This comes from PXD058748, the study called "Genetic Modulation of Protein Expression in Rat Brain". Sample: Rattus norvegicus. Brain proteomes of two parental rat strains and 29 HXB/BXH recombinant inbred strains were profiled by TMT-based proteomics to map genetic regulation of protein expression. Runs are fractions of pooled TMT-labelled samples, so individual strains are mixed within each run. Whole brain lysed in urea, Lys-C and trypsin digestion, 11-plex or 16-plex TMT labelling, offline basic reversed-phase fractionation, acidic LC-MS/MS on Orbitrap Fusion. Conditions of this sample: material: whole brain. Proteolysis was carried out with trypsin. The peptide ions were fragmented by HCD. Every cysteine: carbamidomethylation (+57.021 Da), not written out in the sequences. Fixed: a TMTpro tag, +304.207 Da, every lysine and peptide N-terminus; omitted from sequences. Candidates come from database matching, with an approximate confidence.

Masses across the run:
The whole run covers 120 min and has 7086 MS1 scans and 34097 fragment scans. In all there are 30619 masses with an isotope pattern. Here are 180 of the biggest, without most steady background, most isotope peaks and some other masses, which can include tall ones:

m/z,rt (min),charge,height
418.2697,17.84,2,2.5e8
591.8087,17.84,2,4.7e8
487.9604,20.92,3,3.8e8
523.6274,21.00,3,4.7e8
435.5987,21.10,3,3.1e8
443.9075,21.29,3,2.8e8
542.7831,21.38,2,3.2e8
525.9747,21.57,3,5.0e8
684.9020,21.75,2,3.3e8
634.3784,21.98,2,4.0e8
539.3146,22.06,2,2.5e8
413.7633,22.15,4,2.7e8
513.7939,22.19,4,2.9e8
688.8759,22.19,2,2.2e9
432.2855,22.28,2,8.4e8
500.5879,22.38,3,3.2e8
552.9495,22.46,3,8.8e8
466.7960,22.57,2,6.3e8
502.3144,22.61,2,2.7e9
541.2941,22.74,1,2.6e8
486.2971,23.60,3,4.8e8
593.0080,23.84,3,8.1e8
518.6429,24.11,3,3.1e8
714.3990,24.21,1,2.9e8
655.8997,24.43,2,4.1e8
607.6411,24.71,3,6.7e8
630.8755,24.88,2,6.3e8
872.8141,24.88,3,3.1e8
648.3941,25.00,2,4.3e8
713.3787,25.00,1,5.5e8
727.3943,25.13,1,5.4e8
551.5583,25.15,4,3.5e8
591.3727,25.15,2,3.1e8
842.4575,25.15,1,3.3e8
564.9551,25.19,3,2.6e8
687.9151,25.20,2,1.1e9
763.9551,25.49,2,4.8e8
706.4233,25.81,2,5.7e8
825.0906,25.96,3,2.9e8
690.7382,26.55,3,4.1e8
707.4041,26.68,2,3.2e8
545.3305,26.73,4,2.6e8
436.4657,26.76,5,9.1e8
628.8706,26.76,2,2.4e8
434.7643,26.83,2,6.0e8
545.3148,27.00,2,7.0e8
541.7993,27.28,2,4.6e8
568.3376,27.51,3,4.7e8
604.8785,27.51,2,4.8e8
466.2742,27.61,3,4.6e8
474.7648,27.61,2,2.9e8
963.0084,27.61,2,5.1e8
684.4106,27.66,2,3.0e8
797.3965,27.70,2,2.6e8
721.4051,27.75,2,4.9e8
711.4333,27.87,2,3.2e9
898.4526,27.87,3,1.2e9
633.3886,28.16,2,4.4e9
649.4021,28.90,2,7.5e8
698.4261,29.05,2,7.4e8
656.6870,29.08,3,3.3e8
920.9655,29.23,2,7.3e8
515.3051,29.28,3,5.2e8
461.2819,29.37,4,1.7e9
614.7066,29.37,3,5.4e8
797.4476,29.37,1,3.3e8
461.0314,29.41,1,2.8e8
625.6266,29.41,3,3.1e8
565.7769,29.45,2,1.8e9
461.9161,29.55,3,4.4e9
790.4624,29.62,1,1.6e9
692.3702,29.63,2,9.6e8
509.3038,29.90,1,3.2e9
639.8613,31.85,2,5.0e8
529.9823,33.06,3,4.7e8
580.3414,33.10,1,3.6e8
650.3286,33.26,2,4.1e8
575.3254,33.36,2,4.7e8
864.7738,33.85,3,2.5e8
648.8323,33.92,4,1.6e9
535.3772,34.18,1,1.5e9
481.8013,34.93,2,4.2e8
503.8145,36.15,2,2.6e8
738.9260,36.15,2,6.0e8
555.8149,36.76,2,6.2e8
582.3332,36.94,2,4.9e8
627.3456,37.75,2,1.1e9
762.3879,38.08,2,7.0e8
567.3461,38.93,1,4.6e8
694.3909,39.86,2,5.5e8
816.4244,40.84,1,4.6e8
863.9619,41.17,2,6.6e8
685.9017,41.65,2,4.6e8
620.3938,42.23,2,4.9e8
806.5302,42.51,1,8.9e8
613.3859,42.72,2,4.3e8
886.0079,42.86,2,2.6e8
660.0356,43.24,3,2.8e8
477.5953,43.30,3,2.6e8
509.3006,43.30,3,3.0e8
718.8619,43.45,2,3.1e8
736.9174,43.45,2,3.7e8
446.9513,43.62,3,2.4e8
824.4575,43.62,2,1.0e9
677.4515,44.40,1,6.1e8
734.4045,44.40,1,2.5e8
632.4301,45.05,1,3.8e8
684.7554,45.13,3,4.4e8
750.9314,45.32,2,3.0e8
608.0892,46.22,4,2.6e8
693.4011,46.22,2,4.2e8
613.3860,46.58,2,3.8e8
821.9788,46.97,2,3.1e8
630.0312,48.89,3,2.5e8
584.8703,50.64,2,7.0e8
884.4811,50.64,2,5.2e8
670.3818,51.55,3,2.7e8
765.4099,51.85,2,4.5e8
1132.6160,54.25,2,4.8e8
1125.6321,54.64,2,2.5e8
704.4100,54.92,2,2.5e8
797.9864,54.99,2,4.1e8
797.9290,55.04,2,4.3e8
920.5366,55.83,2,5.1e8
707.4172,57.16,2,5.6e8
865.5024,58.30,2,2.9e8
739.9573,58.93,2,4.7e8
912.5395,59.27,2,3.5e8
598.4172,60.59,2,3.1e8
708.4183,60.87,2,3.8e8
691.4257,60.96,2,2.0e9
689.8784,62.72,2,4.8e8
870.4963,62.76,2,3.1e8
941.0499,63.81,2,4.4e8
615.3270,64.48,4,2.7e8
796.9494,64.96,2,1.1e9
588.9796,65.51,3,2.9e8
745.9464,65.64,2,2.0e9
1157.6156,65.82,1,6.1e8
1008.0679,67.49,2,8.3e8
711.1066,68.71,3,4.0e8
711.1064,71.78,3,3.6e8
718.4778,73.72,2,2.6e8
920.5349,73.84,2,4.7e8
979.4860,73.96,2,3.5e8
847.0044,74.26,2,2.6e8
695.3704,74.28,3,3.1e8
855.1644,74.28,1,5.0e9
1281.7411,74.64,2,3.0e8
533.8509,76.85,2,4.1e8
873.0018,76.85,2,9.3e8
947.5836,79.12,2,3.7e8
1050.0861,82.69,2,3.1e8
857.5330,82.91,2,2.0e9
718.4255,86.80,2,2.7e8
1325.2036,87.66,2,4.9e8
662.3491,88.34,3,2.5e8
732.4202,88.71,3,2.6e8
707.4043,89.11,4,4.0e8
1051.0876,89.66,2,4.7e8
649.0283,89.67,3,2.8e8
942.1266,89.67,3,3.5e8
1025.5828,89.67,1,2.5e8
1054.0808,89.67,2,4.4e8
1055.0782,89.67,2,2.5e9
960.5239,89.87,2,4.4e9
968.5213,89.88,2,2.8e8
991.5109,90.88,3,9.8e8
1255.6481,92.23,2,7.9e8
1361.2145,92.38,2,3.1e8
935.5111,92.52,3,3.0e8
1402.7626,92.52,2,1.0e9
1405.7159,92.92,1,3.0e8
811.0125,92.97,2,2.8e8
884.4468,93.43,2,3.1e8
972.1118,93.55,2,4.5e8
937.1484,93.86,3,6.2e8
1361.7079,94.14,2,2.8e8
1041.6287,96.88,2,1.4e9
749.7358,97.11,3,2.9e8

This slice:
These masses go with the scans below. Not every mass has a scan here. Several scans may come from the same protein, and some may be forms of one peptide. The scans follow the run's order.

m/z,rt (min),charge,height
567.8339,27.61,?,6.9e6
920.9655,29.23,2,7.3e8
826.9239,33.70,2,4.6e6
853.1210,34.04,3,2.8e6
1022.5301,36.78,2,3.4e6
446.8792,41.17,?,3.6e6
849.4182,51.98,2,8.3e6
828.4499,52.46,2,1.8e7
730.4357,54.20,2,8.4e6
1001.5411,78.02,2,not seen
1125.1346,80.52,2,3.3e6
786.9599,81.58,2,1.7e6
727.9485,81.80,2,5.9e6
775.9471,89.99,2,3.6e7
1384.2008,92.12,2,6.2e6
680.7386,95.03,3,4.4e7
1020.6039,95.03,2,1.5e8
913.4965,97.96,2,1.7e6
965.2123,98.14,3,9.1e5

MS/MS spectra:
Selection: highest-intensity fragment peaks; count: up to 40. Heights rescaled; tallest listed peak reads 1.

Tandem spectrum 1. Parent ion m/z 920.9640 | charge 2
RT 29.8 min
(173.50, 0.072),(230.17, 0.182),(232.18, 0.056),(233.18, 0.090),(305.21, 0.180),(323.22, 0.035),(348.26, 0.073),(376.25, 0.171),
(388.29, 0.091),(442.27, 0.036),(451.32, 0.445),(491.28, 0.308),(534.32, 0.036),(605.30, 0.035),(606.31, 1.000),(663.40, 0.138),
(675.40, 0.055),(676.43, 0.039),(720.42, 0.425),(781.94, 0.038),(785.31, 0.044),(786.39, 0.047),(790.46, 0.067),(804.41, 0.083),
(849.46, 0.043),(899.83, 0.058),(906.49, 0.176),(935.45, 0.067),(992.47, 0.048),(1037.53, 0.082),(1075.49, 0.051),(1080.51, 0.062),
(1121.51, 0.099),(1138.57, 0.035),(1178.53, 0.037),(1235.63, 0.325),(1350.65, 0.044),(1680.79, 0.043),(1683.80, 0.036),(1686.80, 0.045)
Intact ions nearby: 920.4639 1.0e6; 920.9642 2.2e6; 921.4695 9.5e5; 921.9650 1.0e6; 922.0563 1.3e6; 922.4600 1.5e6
Annotation: {"y1+": 451.32, "y3+": 663.40, "y4+": 720.42, "y5+": 849.46, "y6+": 906.49, "y7+": 1037.53, "y8+": 1138.57, "y9+": 1235.63, "y10+": 1350.65, "b1+": 376.25, "b2+": 491.28, "b3+": 606.31, "b5+": 804.41, "b6+": 935.45, "b7+": 992.47, "b8+": 1121.51, "b9+": 1178.53, "b5-H2O+": 786.39, "a1+": 348.26, "intact tag": 305.21}
Putative IDs:
1) ADDPTMGEGPDK [high, 99%]
Source protein: Syntaxin-binding protein 1 (Stxbp1, P61765)

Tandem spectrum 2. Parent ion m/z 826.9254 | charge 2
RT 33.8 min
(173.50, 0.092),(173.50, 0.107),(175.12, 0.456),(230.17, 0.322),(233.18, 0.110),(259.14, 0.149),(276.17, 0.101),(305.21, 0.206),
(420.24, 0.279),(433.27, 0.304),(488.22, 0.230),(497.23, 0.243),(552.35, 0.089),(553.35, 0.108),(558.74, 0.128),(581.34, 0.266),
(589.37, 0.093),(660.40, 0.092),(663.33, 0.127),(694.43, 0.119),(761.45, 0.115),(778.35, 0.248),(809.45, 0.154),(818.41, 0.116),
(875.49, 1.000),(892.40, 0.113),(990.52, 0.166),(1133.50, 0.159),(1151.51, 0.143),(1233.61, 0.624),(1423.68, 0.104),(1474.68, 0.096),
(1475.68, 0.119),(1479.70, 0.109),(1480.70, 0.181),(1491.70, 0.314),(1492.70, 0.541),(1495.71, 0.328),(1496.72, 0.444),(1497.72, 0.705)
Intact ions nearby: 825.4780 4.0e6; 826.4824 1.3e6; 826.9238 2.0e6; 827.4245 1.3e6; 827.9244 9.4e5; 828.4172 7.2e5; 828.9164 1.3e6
Annotation: {"y1+": 175.12, "y2+": 276.17, "y5+": 589.37, "y6+": 660.40, "y7+": 761.45, "y8+": 875.49, "y9+": 990.52, "y11+": 1233.61, "b1+": 420.24, "b3+": 663.33, "b4+": 778.35, "b5+": 892.40, "b8+": 1151.51, "y2-NH3+": 259.14, "b8-H2O+": 1133.50, "precursor-NH3++": 818.41, "intact tag": 305.21}
Putative IDs:
1) DNEDNTASILTR [high, 99%]
Source protein: Cadherin 18 (Cdh18, F1M702)

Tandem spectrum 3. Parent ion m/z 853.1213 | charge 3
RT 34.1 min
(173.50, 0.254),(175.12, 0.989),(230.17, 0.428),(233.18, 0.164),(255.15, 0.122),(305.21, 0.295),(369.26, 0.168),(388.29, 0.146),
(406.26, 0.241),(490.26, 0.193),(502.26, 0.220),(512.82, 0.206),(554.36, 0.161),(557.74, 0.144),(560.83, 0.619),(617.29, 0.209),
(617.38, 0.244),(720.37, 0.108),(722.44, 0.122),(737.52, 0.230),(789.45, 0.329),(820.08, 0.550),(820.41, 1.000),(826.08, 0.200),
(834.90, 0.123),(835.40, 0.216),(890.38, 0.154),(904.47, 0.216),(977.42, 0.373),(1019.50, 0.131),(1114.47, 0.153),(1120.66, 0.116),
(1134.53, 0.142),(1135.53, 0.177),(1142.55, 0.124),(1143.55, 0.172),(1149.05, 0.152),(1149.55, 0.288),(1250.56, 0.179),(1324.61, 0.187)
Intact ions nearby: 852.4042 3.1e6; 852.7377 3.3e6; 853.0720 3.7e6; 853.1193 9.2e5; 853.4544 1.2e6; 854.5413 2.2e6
Annotation: {"y1+": 175.12, "y4+": 502.26, "y5+": 617.29, "y8+": 890.38, "y9+": 977.42, "y10+": 1114.47, "y10++": 557.74, "y12+": 1324.61, "b1+": 737.52, "b1++": 369.26, "b6+": 1120.66, "b6++": 560.83, "b7++": 617.38, "b9++": 722.44, "y2-NH3+": 255.15, "intact tag": 305.21}
Putative IDs:
1) KPGGGDLPLHSASDDETPR [high, 99%]
Source protein: BTB/POZ domain-containing protein 8 (Btbd8, D4A0X3)

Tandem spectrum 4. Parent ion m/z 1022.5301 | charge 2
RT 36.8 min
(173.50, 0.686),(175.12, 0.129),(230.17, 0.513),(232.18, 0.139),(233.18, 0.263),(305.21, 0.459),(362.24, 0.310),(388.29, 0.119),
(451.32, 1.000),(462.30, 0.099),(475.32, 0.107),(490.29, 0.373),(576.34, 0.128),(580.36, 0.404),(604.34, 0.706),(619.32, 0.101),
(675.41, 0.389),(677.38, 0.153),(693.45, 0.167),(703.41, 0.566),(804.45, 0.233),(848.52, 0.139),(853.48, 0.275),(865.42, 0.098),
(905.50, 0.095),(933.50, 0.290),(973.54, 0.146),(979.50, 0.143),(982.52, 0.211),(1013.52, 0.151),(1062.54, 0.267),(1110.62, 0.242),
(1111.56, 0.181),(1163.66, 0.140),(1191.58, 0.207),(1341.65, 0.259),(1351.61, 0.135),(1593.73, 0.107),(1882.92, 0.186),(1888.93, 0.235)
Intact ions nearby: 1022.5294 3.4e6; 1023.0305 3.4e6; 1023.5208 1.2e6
Annotation: {"y1+": 451.32, "y2+": 580.36, "y3+": 693.45, "y4+": 853.48, "y5+": 982.52, "y6+": 1111.56, "y8+": 1341.65, "b1+": 362.24, "b2+": 490.29, "b3+": 604.34, "b4+": 703.41, "b5+": 804.45, "b6+": 933.50, "b7+": 1062.54, "b8+": 1191.58, "b9+": 1351.61, "b11+": 1593.73, "a2+": 462.30, "a3+": 576.34, "a4+": 675.41, "a6+": 905.50, "precursor-H2O++": 1013.52, "intact tag": 305.21}
Putative IDs:
1) GQNVTEEECLEK [high, 99%]
Source protein: Glycolipid transfer protein (GLTP, B0BNM9)

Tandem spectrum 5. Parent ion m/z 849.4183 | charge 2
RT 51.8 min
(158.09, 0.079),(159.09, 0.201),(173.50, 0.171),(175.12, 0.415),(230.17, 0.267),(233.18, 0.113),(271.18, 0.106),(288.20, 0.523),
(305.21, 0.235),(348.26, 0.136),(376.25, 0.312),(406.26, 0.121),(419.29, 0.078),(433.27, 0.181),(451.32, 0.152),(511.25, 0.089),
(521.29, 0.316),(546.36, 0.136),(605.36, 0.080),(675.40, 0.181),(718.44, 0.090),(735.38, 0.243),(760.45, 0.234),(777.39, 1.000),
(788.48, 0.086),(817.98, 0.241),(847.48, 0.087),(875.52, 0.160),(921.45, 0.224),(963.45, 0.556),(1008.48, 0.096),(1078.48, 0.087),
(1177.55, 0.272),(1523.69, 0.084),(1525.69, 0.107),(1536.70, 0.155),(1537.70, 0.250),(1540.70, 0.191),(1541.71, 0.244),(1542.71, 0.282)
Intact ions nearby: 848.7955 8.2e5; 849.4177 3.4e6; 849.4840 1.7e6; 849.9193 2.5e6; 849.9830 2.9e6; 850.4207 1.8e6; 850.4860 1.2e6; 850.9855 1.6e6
Annotation: {"y1+": 175.12, "y2+": 288.20, "y6+": 777.39, "y8+": 963.45, "y9+": 1078.48, "y10+": 1177.55, "b1+": 406.26, "b2+": 521.29, "b4+": 735.38, "b6+": 921.45, "b7+": 1008.48, "y1-NH3+": 158.09, "y2-NH3+": 271.18, "W immonium": 159.09, "intact tag": 305.21}
Putative IDs:
1) TDVDADSWSEIR [high, 99%]
Source protein: Ankyrin 2 (Ank2, F1M5N3)

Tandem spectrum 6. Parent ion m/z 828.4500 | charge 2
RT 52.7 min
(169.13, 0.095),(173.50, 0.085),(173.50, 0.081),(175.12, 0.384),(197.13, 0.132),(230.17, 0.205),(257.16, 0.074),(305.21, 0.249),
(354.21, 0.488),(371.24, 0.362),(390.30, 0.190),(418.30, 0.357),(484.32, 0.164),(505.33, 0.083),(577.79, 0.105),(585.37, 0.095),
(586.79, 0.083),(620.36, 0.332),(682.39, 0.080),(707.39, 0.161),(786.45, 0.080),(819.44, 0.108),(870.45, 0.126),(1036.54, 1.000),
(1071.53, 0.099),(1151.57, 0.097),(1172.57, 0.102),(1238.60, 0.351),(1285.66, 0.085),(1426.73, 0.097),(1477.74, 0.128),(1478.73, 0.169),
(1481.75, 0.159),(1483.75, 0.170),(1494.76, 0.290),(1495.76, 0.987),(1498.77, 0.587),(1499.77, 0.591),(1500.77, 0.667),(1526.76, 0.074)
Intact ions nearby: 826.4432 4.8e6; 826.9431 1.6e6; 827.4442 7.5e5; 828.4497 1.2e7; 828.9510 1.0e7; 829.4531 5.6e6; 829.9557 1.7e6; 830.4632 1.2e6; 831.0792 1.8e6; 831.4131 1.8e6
Annotation: {"y1+": 175.12, "y3+": 371.24, "y4+": 484.32, "y5+": 585.37, "y7+": 786.45, "y9+": 1036.54, "y10+": 1151.57, "y11+": 1238.60, "b1+": 418.30, "b2+": 505.33, "b3+": 620.36, "b4+": 707.39, "b5+": 870.45, "b7+": 1071.53, "b8+": 1172.57, "b9+": 1285.66, "y2-NH3+": 257.16, "y3-NH3+": 354.21, "y6-NH3+": 682.39, "a1+": 390.30, "precursor-H2O++": 819.44, "int PV-CO": 169.13, "int PV": 197.13, "intact tag": 305.21}
Putative IDs:
1) LSDSYSNTLPVR [high, 99%]
Source protein: BAR/IMD domain-containing adapter protein 2 (Baiap2, Q6GMN2)

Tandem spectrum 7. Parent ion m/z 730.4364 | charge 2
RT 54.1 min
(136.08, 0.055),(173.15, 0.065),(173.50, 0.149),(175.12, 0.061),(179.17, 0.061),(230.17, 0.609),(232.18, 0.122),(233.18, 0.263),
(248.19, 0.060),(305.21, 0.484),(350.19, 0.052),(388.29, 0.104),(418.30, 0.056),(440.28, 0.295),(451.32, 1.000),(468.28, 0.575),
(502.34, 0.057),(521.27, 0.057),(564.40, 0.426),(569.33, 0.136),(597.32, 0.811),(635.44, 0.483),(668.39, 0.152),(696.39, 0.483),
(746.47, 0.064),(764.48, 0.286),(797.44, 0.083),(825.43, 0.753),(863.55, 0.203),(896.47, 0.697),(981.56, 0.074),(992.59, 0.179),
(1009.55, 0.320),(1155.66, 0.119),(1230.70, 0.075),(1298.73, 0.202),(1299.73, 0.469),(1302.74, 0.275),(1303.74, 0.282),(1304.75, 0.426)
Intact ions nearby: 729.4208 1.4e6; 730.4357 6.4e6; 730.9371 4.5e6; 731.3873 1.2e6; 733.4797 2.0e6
Annotation: {"y1+": 451.32, "y2+": 564.40, "y3+": 635.44, "y4+": 764.48, "y5+": 863.55, "y6+": 992.59, "b1+": 468.28, "b2+": 597.32, "b3+": 696.39, "b4+": 825.43, "b5+": 896.47, "b6+": 1009.55, "y4-H2O+": 746.47, "a1+": 440.28, "a2+": 569.33, "a3+": 668.39, "a4+": 797.44, "a6+": 981.56, "Y immonium": 136.08, "intact tag": 305.21}
Putative IDs:
1) YEVEALK [high, 99%]
Source protein: Nuclear distribution protein nudE-like 1 (Ndel1, Q78PB6)

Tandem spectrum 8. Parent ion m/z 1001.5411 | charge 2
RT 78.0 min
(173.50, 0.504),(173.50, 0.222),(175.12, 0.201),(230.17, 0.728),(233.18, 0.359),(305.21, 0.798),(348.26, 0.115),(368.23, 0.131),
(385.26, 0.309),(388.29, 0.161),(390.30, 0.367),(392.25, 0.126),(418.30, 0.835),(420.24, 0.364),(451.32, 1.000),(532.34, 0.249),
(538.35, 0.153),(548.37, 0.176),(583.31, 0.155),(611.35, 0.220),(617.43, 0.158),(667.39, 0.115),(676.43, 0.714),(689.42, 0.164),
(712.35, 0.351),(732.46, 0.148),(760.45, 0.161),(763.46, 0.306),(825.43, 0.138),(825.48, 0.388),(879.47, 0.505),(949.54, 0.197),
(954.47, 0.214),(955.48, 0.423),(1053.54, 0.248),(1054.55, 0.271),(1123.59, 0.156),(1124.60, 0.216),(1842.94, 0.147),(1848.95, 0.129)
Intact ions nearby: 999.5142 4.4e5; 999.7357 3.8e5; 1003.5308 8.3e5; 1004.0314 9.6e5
Annotation: {"y1+": 451.32, "y3+": 676.43, "y4+": 763.46, "y5+": 949.54, "b1+": 420.24, "b2+": 583.31, "b3+": 712.35, "b4+": 825.43, "b5+": 954.47, "b6+": 1053.54, "a1+": 392.25, "intact tag": 305.21, "b6+ 13C": 1054.55}
Putative IDs:
1) DYEIEVWSPQK [high, 99%]
Source protein: Sterile alpha motif domain containing 9 like (Samd9l, A0A8I6AKY8)

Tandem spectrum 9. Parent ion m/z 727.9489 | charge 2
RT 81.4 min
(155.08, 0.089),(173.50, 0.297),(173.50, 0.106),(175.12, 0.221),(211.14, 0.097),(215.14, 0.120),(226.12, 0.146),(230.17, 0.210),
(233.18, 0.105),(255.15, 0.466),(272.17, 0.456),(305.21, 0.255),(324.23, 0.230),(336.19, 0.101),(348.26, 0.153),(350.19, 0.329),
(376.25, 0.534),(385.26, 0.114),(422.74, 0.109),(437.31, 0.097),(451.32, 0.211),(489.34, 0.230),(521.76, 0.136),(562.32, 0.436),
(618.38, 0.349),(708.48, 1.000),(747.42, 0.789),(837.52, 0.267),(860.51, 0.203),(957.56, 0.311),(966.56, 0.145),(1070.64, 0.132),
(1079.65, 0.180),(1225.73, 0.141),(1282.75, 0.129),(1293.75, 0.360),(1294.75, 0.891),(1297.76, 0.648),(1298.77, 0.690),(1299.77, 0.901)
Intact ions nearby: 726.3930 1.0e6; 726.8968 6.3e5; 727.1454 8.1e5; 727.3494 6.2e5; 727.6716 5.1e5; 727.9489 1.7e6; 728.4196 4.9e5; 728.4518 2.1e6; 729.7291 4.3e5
Annotation: {"y1+": 175.12, "y2+": 272.17, "y3+": 385.26, "y6+": 708.48, "y7+": 837.52, "y8+": 966.56, "y9+": 1079.65, "b1+": 376.25, "b2+": 489.34, "b3+": 618.38, "b4+": 747.42, "b6+": 957.56, "b7+": 1070.64, "y2-NH3+": 255.15, "a1+": 348.26, "int PL": 211.14, "int PLL": 324.23, "int PLLL": 437.31, "intact tag": 305.21}
Putative IDs:
1) ALEEPLLLPR [high, 99%]
Source protein: Adhesion G protein-coupled receptor L1 (Adgrl1, O88917)

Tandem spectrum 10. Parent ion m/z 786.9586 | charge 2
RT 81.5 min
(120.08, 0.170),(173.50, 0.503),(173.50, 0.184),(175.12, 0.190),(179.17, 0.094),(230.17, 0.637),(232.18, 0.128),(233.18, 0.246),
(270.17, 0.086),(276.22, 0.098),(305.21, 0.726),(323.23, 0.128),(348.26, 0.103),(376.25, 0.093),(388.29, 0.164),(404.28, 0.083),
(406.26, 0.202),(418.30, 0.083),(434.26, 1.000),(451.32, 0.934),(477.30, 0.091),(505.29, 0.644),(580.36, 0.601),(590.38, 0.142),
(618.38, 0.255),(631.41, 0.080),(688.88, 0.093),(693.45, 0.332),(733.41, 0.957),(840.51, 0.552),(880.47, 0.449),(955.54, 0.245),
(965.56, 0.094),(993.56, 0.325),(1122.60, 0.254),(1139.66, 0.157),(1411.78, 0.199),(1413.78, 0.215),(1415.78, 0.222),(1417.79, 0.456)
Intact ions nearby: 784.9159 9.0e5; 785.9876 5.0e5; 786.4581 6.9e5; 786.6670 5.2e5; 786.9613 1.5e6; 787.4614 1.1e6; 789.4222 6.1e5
Annotation: {"y1+": 451.32, "y2+": 580.36, "y3+": 693.45, "y4+": 840.51, "y5+": 955.54, "y7+": 1139.66, "b1+": 434.26, "b2+": 505.29, "b3+": 618.38, "b4+": 733.41, "b5+": 880.47, "b6+": 993.56, "b7+": 1122.60, "a1+": 406.26, "a2+": 477.30, "a3+": 590.38, "a6+": 965.56, "F immonium": 120.08, "intact tag": 305.21}
Putative IDs:
1) EAIDFLEK [high, 99%]
Source protein: Mitogen-activated protein kinase 4 (Mapk4, Q63454)

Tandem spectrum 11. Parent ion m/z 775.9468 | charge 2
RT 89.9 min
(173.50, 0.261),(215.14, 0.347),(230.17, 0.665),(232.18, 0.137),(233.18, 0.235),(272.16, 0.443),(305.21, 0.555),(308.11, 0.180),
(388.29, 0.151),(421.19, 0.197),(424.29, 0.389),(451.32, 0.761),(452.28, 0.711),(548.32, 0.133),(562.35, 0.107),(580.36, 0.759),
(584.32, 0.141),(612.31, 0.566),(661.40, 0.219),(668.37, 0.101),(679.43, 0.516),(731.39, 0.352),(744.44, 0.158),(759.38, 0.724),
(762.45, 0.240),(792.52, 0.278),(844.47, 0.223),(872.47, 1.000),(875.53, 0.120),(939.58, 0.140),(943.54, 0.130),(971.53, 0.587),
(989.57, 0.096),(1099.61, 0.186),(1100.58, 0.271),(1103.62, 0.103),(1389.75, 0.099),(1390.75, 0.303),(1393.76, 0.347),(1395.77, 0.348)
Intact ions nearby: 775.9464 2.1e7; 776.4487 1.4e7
Annotation: {"y1+": 451.32, "y2+": 580.36, "y3+": 679.43, "y4+": 792.52, "y5+": 939.58, "y6+": 1099.61, "b1+": 452.28, "b2+": 612.31, "b3+": 759.38, "b4+": 872.47, "b5+": 971.53, "b6+": 1100.58, "y2-H2O+": 562.35, "a1+": 424.29, "a2+": 584.32, "a3+": 731.39, "a4+": 844.47, "a5+": 943.54, "int CF": 308.11, "int CFL": 421.19, "intact tag": 305.21}
Putative IDs:
1) FCFLVEK [high, 99%]
Source protein: BAR/IMD domain-containing adapter protein 2 (Baiap2, Q6GMN2)

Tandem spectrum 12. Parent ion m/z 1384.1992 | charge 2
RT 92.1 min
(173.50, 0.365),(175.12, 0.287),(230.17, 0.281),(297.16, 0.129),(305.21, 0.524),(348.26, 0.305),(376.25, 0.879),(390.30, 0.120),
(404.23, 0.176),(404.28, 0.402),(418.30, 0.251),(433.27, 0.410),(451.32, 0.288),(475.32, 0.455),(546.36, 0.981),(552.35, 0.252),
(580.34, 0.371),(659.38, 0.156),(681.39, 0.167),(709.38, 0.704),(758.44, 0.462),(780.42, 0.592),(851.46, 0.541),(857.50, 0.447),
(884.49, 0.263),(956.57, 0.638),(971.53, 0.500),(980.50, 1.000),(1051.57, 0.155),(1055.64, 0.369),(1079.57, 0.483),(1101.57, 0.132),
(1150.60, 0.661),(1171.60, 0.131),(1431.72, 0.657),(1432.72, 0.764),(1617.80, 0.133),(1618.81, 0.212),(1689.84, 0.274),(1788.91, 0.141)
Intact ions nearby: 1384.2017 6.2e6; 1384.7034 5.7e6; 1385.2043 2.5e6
Annotation: {"y1+": 175.12, "y4+": 404.23, "y7+": 659.38, "y9+": 884.49, "y10+": 971.53, "y12+": 1171.60, "y14+": 1431.72, "y15+": 1617.80, "b1+": 376.25, "b2+": 433.27, "b3+": 580.34, "b4+": 709.38, "b5+": 780.42, "b6+": 851.46, "b7+": 980.50, "b8+": 1079.57, "b9+": 1150.60, "a1+": 348.26, "a3+": 552.35, "a4+": 681.39, "a8+": 1051.57, "int PQA": 297.16, "intact tag": 305.21, "y14+ 13C": 1432.72, "y15+ 13C": 1618.81}
Putative IDs:
1) AGFEAAEVAWPYAESPQALASAAR [high, 99%]
Source protein: Putative hydroxypyruvate isomerase (Hyi, F1LZJ4)

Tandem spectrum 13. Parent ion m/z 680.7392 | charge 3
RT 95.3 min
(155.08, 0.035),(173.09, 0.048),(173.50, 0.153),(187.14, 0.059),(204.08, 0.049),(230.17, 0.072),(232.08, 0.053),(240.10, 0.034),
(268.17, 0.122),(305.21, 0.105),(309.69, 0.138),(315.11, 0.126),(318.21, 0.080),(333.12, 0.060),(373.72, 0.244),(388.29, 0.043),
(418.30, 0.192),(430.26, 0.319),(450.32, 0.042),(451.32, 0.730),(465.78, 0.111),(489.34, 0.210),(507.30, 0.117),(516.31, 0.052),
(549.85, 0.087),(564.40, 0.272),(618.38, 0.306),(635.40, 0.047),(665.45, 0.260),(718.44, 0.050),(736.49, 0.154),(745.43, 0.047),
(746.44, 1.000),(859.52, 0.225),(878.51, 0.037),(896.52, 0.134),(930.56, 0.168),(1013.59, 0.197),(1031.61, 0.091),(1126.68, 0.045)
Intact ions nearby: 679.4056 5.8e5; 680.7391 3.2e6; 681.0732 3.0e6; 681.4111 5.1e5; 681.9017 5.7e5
Annotation: {"y1+": 451.32, "y2+": 564.40, "y3+": 665.45, "y4+": 736.49, "y5+": 896.52, "b1+": 418.30, "b2+": 489.34, "b3+": 618.38, "b4+": 746.44, "b5+": 859.52, "b6+": 930.56, "b7+": 1031.61, "y5-H2O+": 878.51, "b7-H2O+": 1013.59, "b8-H2O+": 1126.68, "a4+": 718.44, "int AT-H2O": 155.08, "int AT": 173.09, "int CA-CO": 204.08, "int CA": 232.08, "int CAT-H2O": 315.11, "int CAT": 333.12, "intact tag": 305.21}
Putative IDs:
1) LAEQIATLCATLK [high, 99%]
Source protein: Syntaxin-binding protein 1 (Stxbp1, P61765)

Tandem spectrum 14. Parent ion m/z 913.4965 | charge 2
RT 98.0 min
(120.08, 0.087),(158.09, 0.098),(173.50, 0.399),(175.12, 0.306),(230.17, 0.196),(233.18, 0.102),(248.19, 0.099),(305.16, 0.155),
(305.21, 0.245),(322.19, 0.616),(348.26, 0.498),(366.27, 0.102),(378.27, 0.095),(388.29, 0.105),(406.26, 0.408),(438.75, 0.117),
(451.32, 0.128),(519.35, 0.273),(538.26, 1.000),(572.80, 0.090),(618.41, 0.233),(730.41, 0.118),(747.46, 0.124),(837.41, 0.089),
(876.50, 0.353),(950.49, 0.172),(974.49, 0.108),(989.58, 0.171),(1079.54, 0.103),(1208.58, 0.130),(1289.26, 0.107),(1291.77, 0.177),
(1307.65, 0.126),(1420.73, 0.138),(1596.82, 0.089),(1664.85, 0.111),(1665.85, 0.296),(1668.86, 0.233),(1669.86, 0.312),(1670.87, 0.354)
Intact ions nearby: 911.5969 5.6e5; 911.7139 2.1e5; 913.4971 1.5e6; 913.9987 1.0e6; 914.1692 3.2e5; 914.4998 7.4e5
Annotation: {"y1+": 175.12, "y2+": 322.19, "y4+": 538.26, "y7+": 837.41, "y8+": 950.49, "y9+": 1079.54, "y10+": 1208.58, "y11+": 1307.65, "y12+": 1420.73, "b1+": 406.26, "b2+": 519.35, "b3+": 618.41, "b4+": 747.46, "b5+": 876.50, "b6+": 989.58, "y1-NH3+": 158.09, "y2-NH3+": 305.16, "a1+": 378.27, "F immonium": 120.08, "intact tag": 305.21}
Putative IDs:
1) TIVEELLADSEFR [high, 99%]
Source protein: Deoxynucleotidyltransferase, terminal, interacting protein 2 (Dnttip2, D3ZHM7)

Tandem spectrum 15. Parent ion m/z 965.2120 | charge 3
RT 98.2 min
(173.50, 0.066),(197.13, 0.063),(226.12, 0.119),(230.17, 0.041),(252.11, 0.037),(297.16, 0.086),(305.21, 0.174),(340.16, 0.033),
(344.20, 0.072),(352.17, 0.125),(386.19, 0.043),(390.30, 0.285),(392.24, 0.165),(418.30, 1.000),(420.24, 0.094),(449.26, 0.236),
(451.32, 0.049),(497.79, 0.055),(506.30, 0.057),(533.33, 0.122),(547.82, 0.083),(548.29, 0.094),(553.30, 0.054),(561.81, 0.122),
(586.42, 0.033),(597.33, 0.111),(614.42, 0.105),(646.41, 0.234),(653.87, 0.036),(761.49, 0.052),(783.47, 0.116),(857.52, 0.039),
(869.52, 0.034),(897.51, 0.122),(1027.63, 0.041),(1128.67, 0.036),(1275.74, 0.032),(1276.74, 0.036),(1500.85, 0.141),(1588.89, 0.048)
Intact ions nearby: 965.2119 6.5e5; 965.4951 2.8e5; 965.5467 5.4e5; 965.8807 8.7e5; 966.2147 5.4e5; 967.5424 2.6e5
Annotation: {"y7+": 857.52, "y9+": 1027.63, "y10+": 1128.67, "y11+": 1275.74, "y13+": 1500.85, "b1+": 420.24, "b2+": 533.33, "b3+": 646.41, "b4+": 783.47, "b4++": 392.24, "b5+": 897.51, "b5++": 449.26, "b6++": 497.79, "b7++": 561.81, "b8++": 597.33, "b9++": 653.87, "b7-NH3++": 553.30, "a5+": 869.52, "int PQA": 297.16, "int NPQ": 340.16, "intact tag": 305.21, "y11+ 13C": 1276.74}
Putative IDs:
1) DIIHNPQALSPQFTGILQLLQSR [high, 99%]
Source protein: Integrator complex subunit 3 (Ints3, D3ZUT9)

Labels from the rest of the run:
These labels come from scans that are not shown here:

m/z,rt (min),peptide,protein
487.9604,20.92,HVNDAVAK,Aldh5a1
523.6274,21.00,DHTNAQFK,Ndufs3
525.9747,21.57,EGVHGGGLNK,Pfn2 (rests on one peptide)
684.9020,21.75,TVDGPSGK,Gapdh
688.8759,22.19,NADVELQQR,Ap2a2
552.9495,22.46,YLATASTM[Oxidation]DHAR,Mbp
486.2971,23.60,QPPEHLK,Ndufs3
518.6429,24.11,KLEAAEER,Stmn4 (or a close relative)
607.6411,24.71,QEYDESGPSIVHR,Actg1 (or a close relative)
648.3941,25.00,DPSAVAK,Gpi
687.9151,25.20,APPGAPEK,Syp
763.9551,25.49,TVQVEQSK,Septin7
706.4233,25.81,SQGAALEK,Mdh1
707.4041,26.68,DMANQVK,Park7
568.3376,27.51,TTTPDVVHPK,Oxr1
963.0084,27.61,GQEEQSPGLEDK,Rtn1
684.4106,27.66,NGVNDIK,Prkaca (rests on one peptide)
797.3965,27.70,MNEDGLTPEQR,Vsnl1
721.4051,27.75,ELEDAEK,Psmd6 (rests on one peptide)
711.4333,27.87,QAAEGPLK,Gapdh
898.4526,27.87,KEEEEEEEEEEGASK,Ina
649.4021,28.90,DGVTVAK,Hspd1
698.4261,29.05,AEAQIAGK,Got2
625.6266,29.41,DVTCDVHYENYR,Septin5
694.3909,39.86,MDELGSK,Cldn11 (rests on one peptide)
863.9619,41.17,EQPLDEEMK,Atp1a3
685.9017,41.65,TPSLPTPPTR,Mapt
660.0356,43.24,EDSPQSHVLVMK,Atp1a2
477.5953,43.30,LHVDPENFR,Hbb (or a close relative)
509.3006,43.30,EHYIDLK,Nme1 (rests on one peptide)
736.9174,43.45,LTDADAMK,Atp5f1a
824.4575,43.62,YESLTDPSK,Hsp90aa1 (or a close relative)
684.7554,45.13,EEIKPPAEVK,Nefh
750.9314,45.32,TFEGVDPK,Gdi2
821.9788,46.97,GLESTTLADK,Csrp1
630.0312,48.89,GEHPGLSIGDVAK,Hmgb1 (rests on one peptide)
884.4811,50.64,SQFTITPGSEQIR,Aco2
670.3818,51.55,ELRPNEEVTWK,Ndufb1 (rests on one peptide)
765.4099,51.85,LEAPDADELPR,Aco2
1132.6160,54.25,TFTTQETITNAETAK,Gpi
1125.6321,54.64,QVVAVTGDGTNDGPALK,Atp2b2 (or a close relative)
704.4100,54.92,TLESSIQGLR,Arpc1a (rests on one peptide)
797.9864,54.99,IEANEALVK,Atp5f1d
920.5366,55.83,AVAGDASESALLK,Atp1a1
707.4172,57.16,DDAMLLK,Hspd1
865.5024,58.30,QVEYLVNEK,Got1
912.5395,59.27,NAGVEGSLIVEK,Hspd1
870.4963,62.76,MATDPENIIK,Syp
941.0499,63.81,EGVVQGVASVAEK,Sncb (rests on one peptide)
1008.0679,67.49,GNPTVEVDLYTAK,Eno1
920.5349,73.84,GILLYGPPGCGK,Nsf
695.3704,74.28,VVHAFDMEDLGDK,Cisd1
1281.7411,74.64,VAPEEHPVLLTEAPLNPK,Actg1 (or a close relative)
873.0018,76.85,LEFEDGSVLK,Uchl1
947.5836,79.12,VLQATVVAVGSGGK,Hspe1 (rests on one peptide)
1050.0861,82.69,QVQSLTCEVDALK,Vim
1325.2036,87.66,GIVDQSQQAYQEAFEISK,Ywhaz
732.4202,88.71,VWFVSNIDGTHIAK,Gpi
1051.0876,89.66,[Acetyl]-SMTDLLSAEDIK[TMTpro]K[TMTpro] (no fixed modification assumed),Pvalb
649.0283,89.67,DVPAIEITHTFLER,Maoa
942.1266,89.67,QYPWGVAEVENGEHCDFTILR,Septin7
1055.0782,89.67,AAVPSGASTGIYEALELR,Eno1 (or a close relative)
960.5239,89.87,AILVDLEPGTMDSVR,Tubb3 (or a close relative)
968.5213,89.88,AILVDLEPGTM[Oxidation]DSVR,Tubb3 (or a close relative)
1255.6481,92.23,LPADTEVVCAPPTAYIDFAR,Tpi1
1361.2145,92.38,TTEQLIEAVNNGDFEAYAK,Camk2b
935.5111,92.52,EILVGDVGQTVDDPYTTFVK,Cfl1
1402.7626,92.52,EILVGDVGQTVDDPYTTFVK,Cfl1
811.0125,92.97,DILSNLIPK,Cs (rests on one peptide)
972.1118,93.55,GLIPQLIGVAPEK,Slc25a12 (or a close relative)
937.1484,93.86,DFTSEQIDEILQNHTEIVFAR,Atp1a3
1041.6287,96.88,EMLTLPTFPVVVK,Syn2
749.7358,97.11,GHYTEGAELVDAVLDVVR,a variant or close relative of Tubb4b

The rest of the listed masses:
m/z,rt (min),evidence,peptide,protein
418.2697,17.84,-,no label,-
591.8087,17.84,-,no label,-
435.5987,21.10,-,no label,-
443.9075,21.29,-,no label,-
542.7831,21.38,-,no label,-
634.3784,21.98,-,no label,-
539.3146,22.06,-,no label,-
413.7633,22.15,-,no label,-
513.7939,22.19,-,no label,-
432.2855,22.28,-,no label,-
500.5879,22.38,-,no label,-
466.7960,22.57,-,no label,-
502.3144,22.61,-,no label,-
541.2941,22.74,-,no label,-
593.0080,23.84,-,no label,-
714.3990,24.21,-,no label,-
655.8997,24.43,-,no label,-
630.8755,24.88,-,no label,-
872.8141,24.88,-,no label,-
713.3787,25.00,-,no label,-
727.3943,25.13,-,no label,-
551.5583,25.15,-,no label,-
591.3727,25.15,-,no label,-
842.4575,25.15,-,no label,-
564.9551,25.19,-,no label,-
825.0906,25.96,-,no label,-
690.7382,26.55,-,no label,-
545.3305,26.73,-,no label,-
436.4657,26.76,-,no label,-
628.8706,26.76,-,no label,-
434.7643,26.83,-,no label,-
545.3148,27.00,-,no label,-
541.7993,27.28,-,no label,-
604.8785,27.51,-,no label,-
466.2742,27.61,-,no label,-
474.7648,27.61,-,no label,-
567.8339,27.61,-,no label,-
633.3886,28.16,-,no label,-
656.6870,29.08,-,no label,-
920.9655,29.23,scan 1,ADDPTMGEGPDK,Stxbp1
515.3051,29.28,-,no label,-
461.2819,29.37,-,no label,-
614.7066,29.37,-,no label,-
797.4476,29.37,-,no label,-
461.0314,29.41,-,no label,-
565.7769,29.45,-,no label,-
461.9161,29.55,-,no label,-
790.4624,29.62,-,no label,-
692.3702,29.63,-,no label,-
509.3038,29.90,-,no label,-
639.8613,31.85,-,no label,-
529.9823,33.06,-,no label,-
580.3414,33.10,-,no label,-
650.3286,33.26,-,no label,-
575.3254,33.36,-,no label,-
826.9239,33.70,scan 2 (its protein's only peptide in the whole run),DNEDNTASILTR,Cdh18 (rests on one peptide)
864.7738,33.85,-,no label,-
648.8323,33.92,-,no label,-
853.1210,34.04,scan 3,KPGGGDLPLHSASDDETPR,Btbd8
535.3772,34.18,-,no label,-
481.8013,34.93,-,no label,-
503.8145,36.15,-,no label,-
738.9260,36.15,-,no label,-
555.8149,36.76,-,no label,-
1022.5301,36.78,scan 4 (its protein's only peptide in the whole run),GQNVTEEECLEK,GLTP (rests on one peptide)
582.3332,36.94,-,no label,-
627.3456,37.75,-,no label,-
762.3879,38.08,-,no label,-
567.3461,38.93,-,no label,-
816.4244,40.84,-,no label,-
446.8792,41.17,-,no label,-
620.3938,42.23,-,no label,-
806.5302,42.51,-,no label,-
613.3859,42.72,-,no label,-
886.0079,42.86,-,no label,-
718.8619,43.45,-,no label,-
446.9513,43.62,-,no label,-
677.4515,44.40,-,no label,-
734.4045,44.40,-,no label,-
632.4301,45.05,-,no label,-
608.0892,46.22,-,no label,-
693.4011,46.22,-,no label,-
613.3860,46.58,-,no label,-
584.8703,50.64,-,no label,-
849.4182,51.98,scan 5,TDVDADSWSEIR,Ank2
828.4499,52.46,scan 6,LSDSYSNTLPVR,Baiap2
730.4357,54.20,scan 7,YEVEALK,Ndel1
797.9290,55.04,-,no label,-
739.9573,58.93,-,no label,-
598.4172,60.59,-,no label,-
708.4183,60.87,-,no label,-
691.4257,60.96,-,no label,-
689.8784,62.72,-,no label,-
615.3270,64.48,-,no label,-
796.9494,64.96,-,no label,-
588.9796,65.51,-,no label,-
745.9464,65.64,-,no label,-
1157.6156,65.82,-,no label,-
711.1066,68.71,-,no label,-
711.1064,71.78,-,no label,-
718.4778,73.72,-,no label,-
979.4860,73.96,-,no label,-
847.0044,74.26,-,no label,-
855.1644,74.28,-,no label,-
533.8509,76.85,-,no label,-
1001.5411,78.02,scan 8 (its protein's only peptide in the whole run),DYEIEVWSPQK,Samd9l (rests on one peptide)
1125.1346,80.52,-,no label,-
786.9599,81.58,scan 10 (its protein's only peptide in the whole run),EAIDFLEK,Mapk4 (rests on one peptide)
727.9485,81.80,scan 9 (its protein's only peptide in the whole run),ALEEPLLLPR,Adgrl1 (rests on one peptide)
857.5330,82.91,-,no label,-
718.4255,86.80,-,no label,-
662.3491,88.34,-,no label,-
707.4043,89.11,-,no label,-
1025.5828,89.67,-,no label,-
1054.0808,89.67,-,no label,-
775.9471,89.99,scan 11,FCFLVEK,Baiap2
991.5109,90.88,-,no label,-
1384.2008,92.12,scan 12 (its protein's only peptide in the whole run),AGFEAAEVAWPYAESPQALASAAR,Hyi (rests on one peptide)
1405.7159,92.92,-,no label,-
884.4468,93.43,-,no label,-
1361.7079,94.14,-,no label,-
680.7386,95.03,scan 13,LAEQIATLCATLK,Stxbp1
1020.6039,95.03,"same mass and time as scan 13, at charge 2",LAEQIATLCATLK,Stxbp1
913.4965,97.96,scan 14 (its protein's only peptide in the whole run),TIVEELLADSEFR,Dnttip2 (rests on one peptide)
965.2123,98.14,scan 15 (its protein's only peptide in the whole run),DIIHNPQALSPQFTGILQLLQSR,Ints3 (rests on one peptide)

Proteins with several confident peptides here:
- Scans 1 and 13: 2 peptides of Syntaxin-binding protein 1 (Stxbp1, P61765). These scans cover residues 172-184 and 214-225 of its 594 residues.
- Scans 6 and 11: 2 peptides of BAR/IMD domain-containing adapter protein 2 (Baiap2, Q6GMN2). These scans cover residues 194-200 and 334-345 of its 535 residues.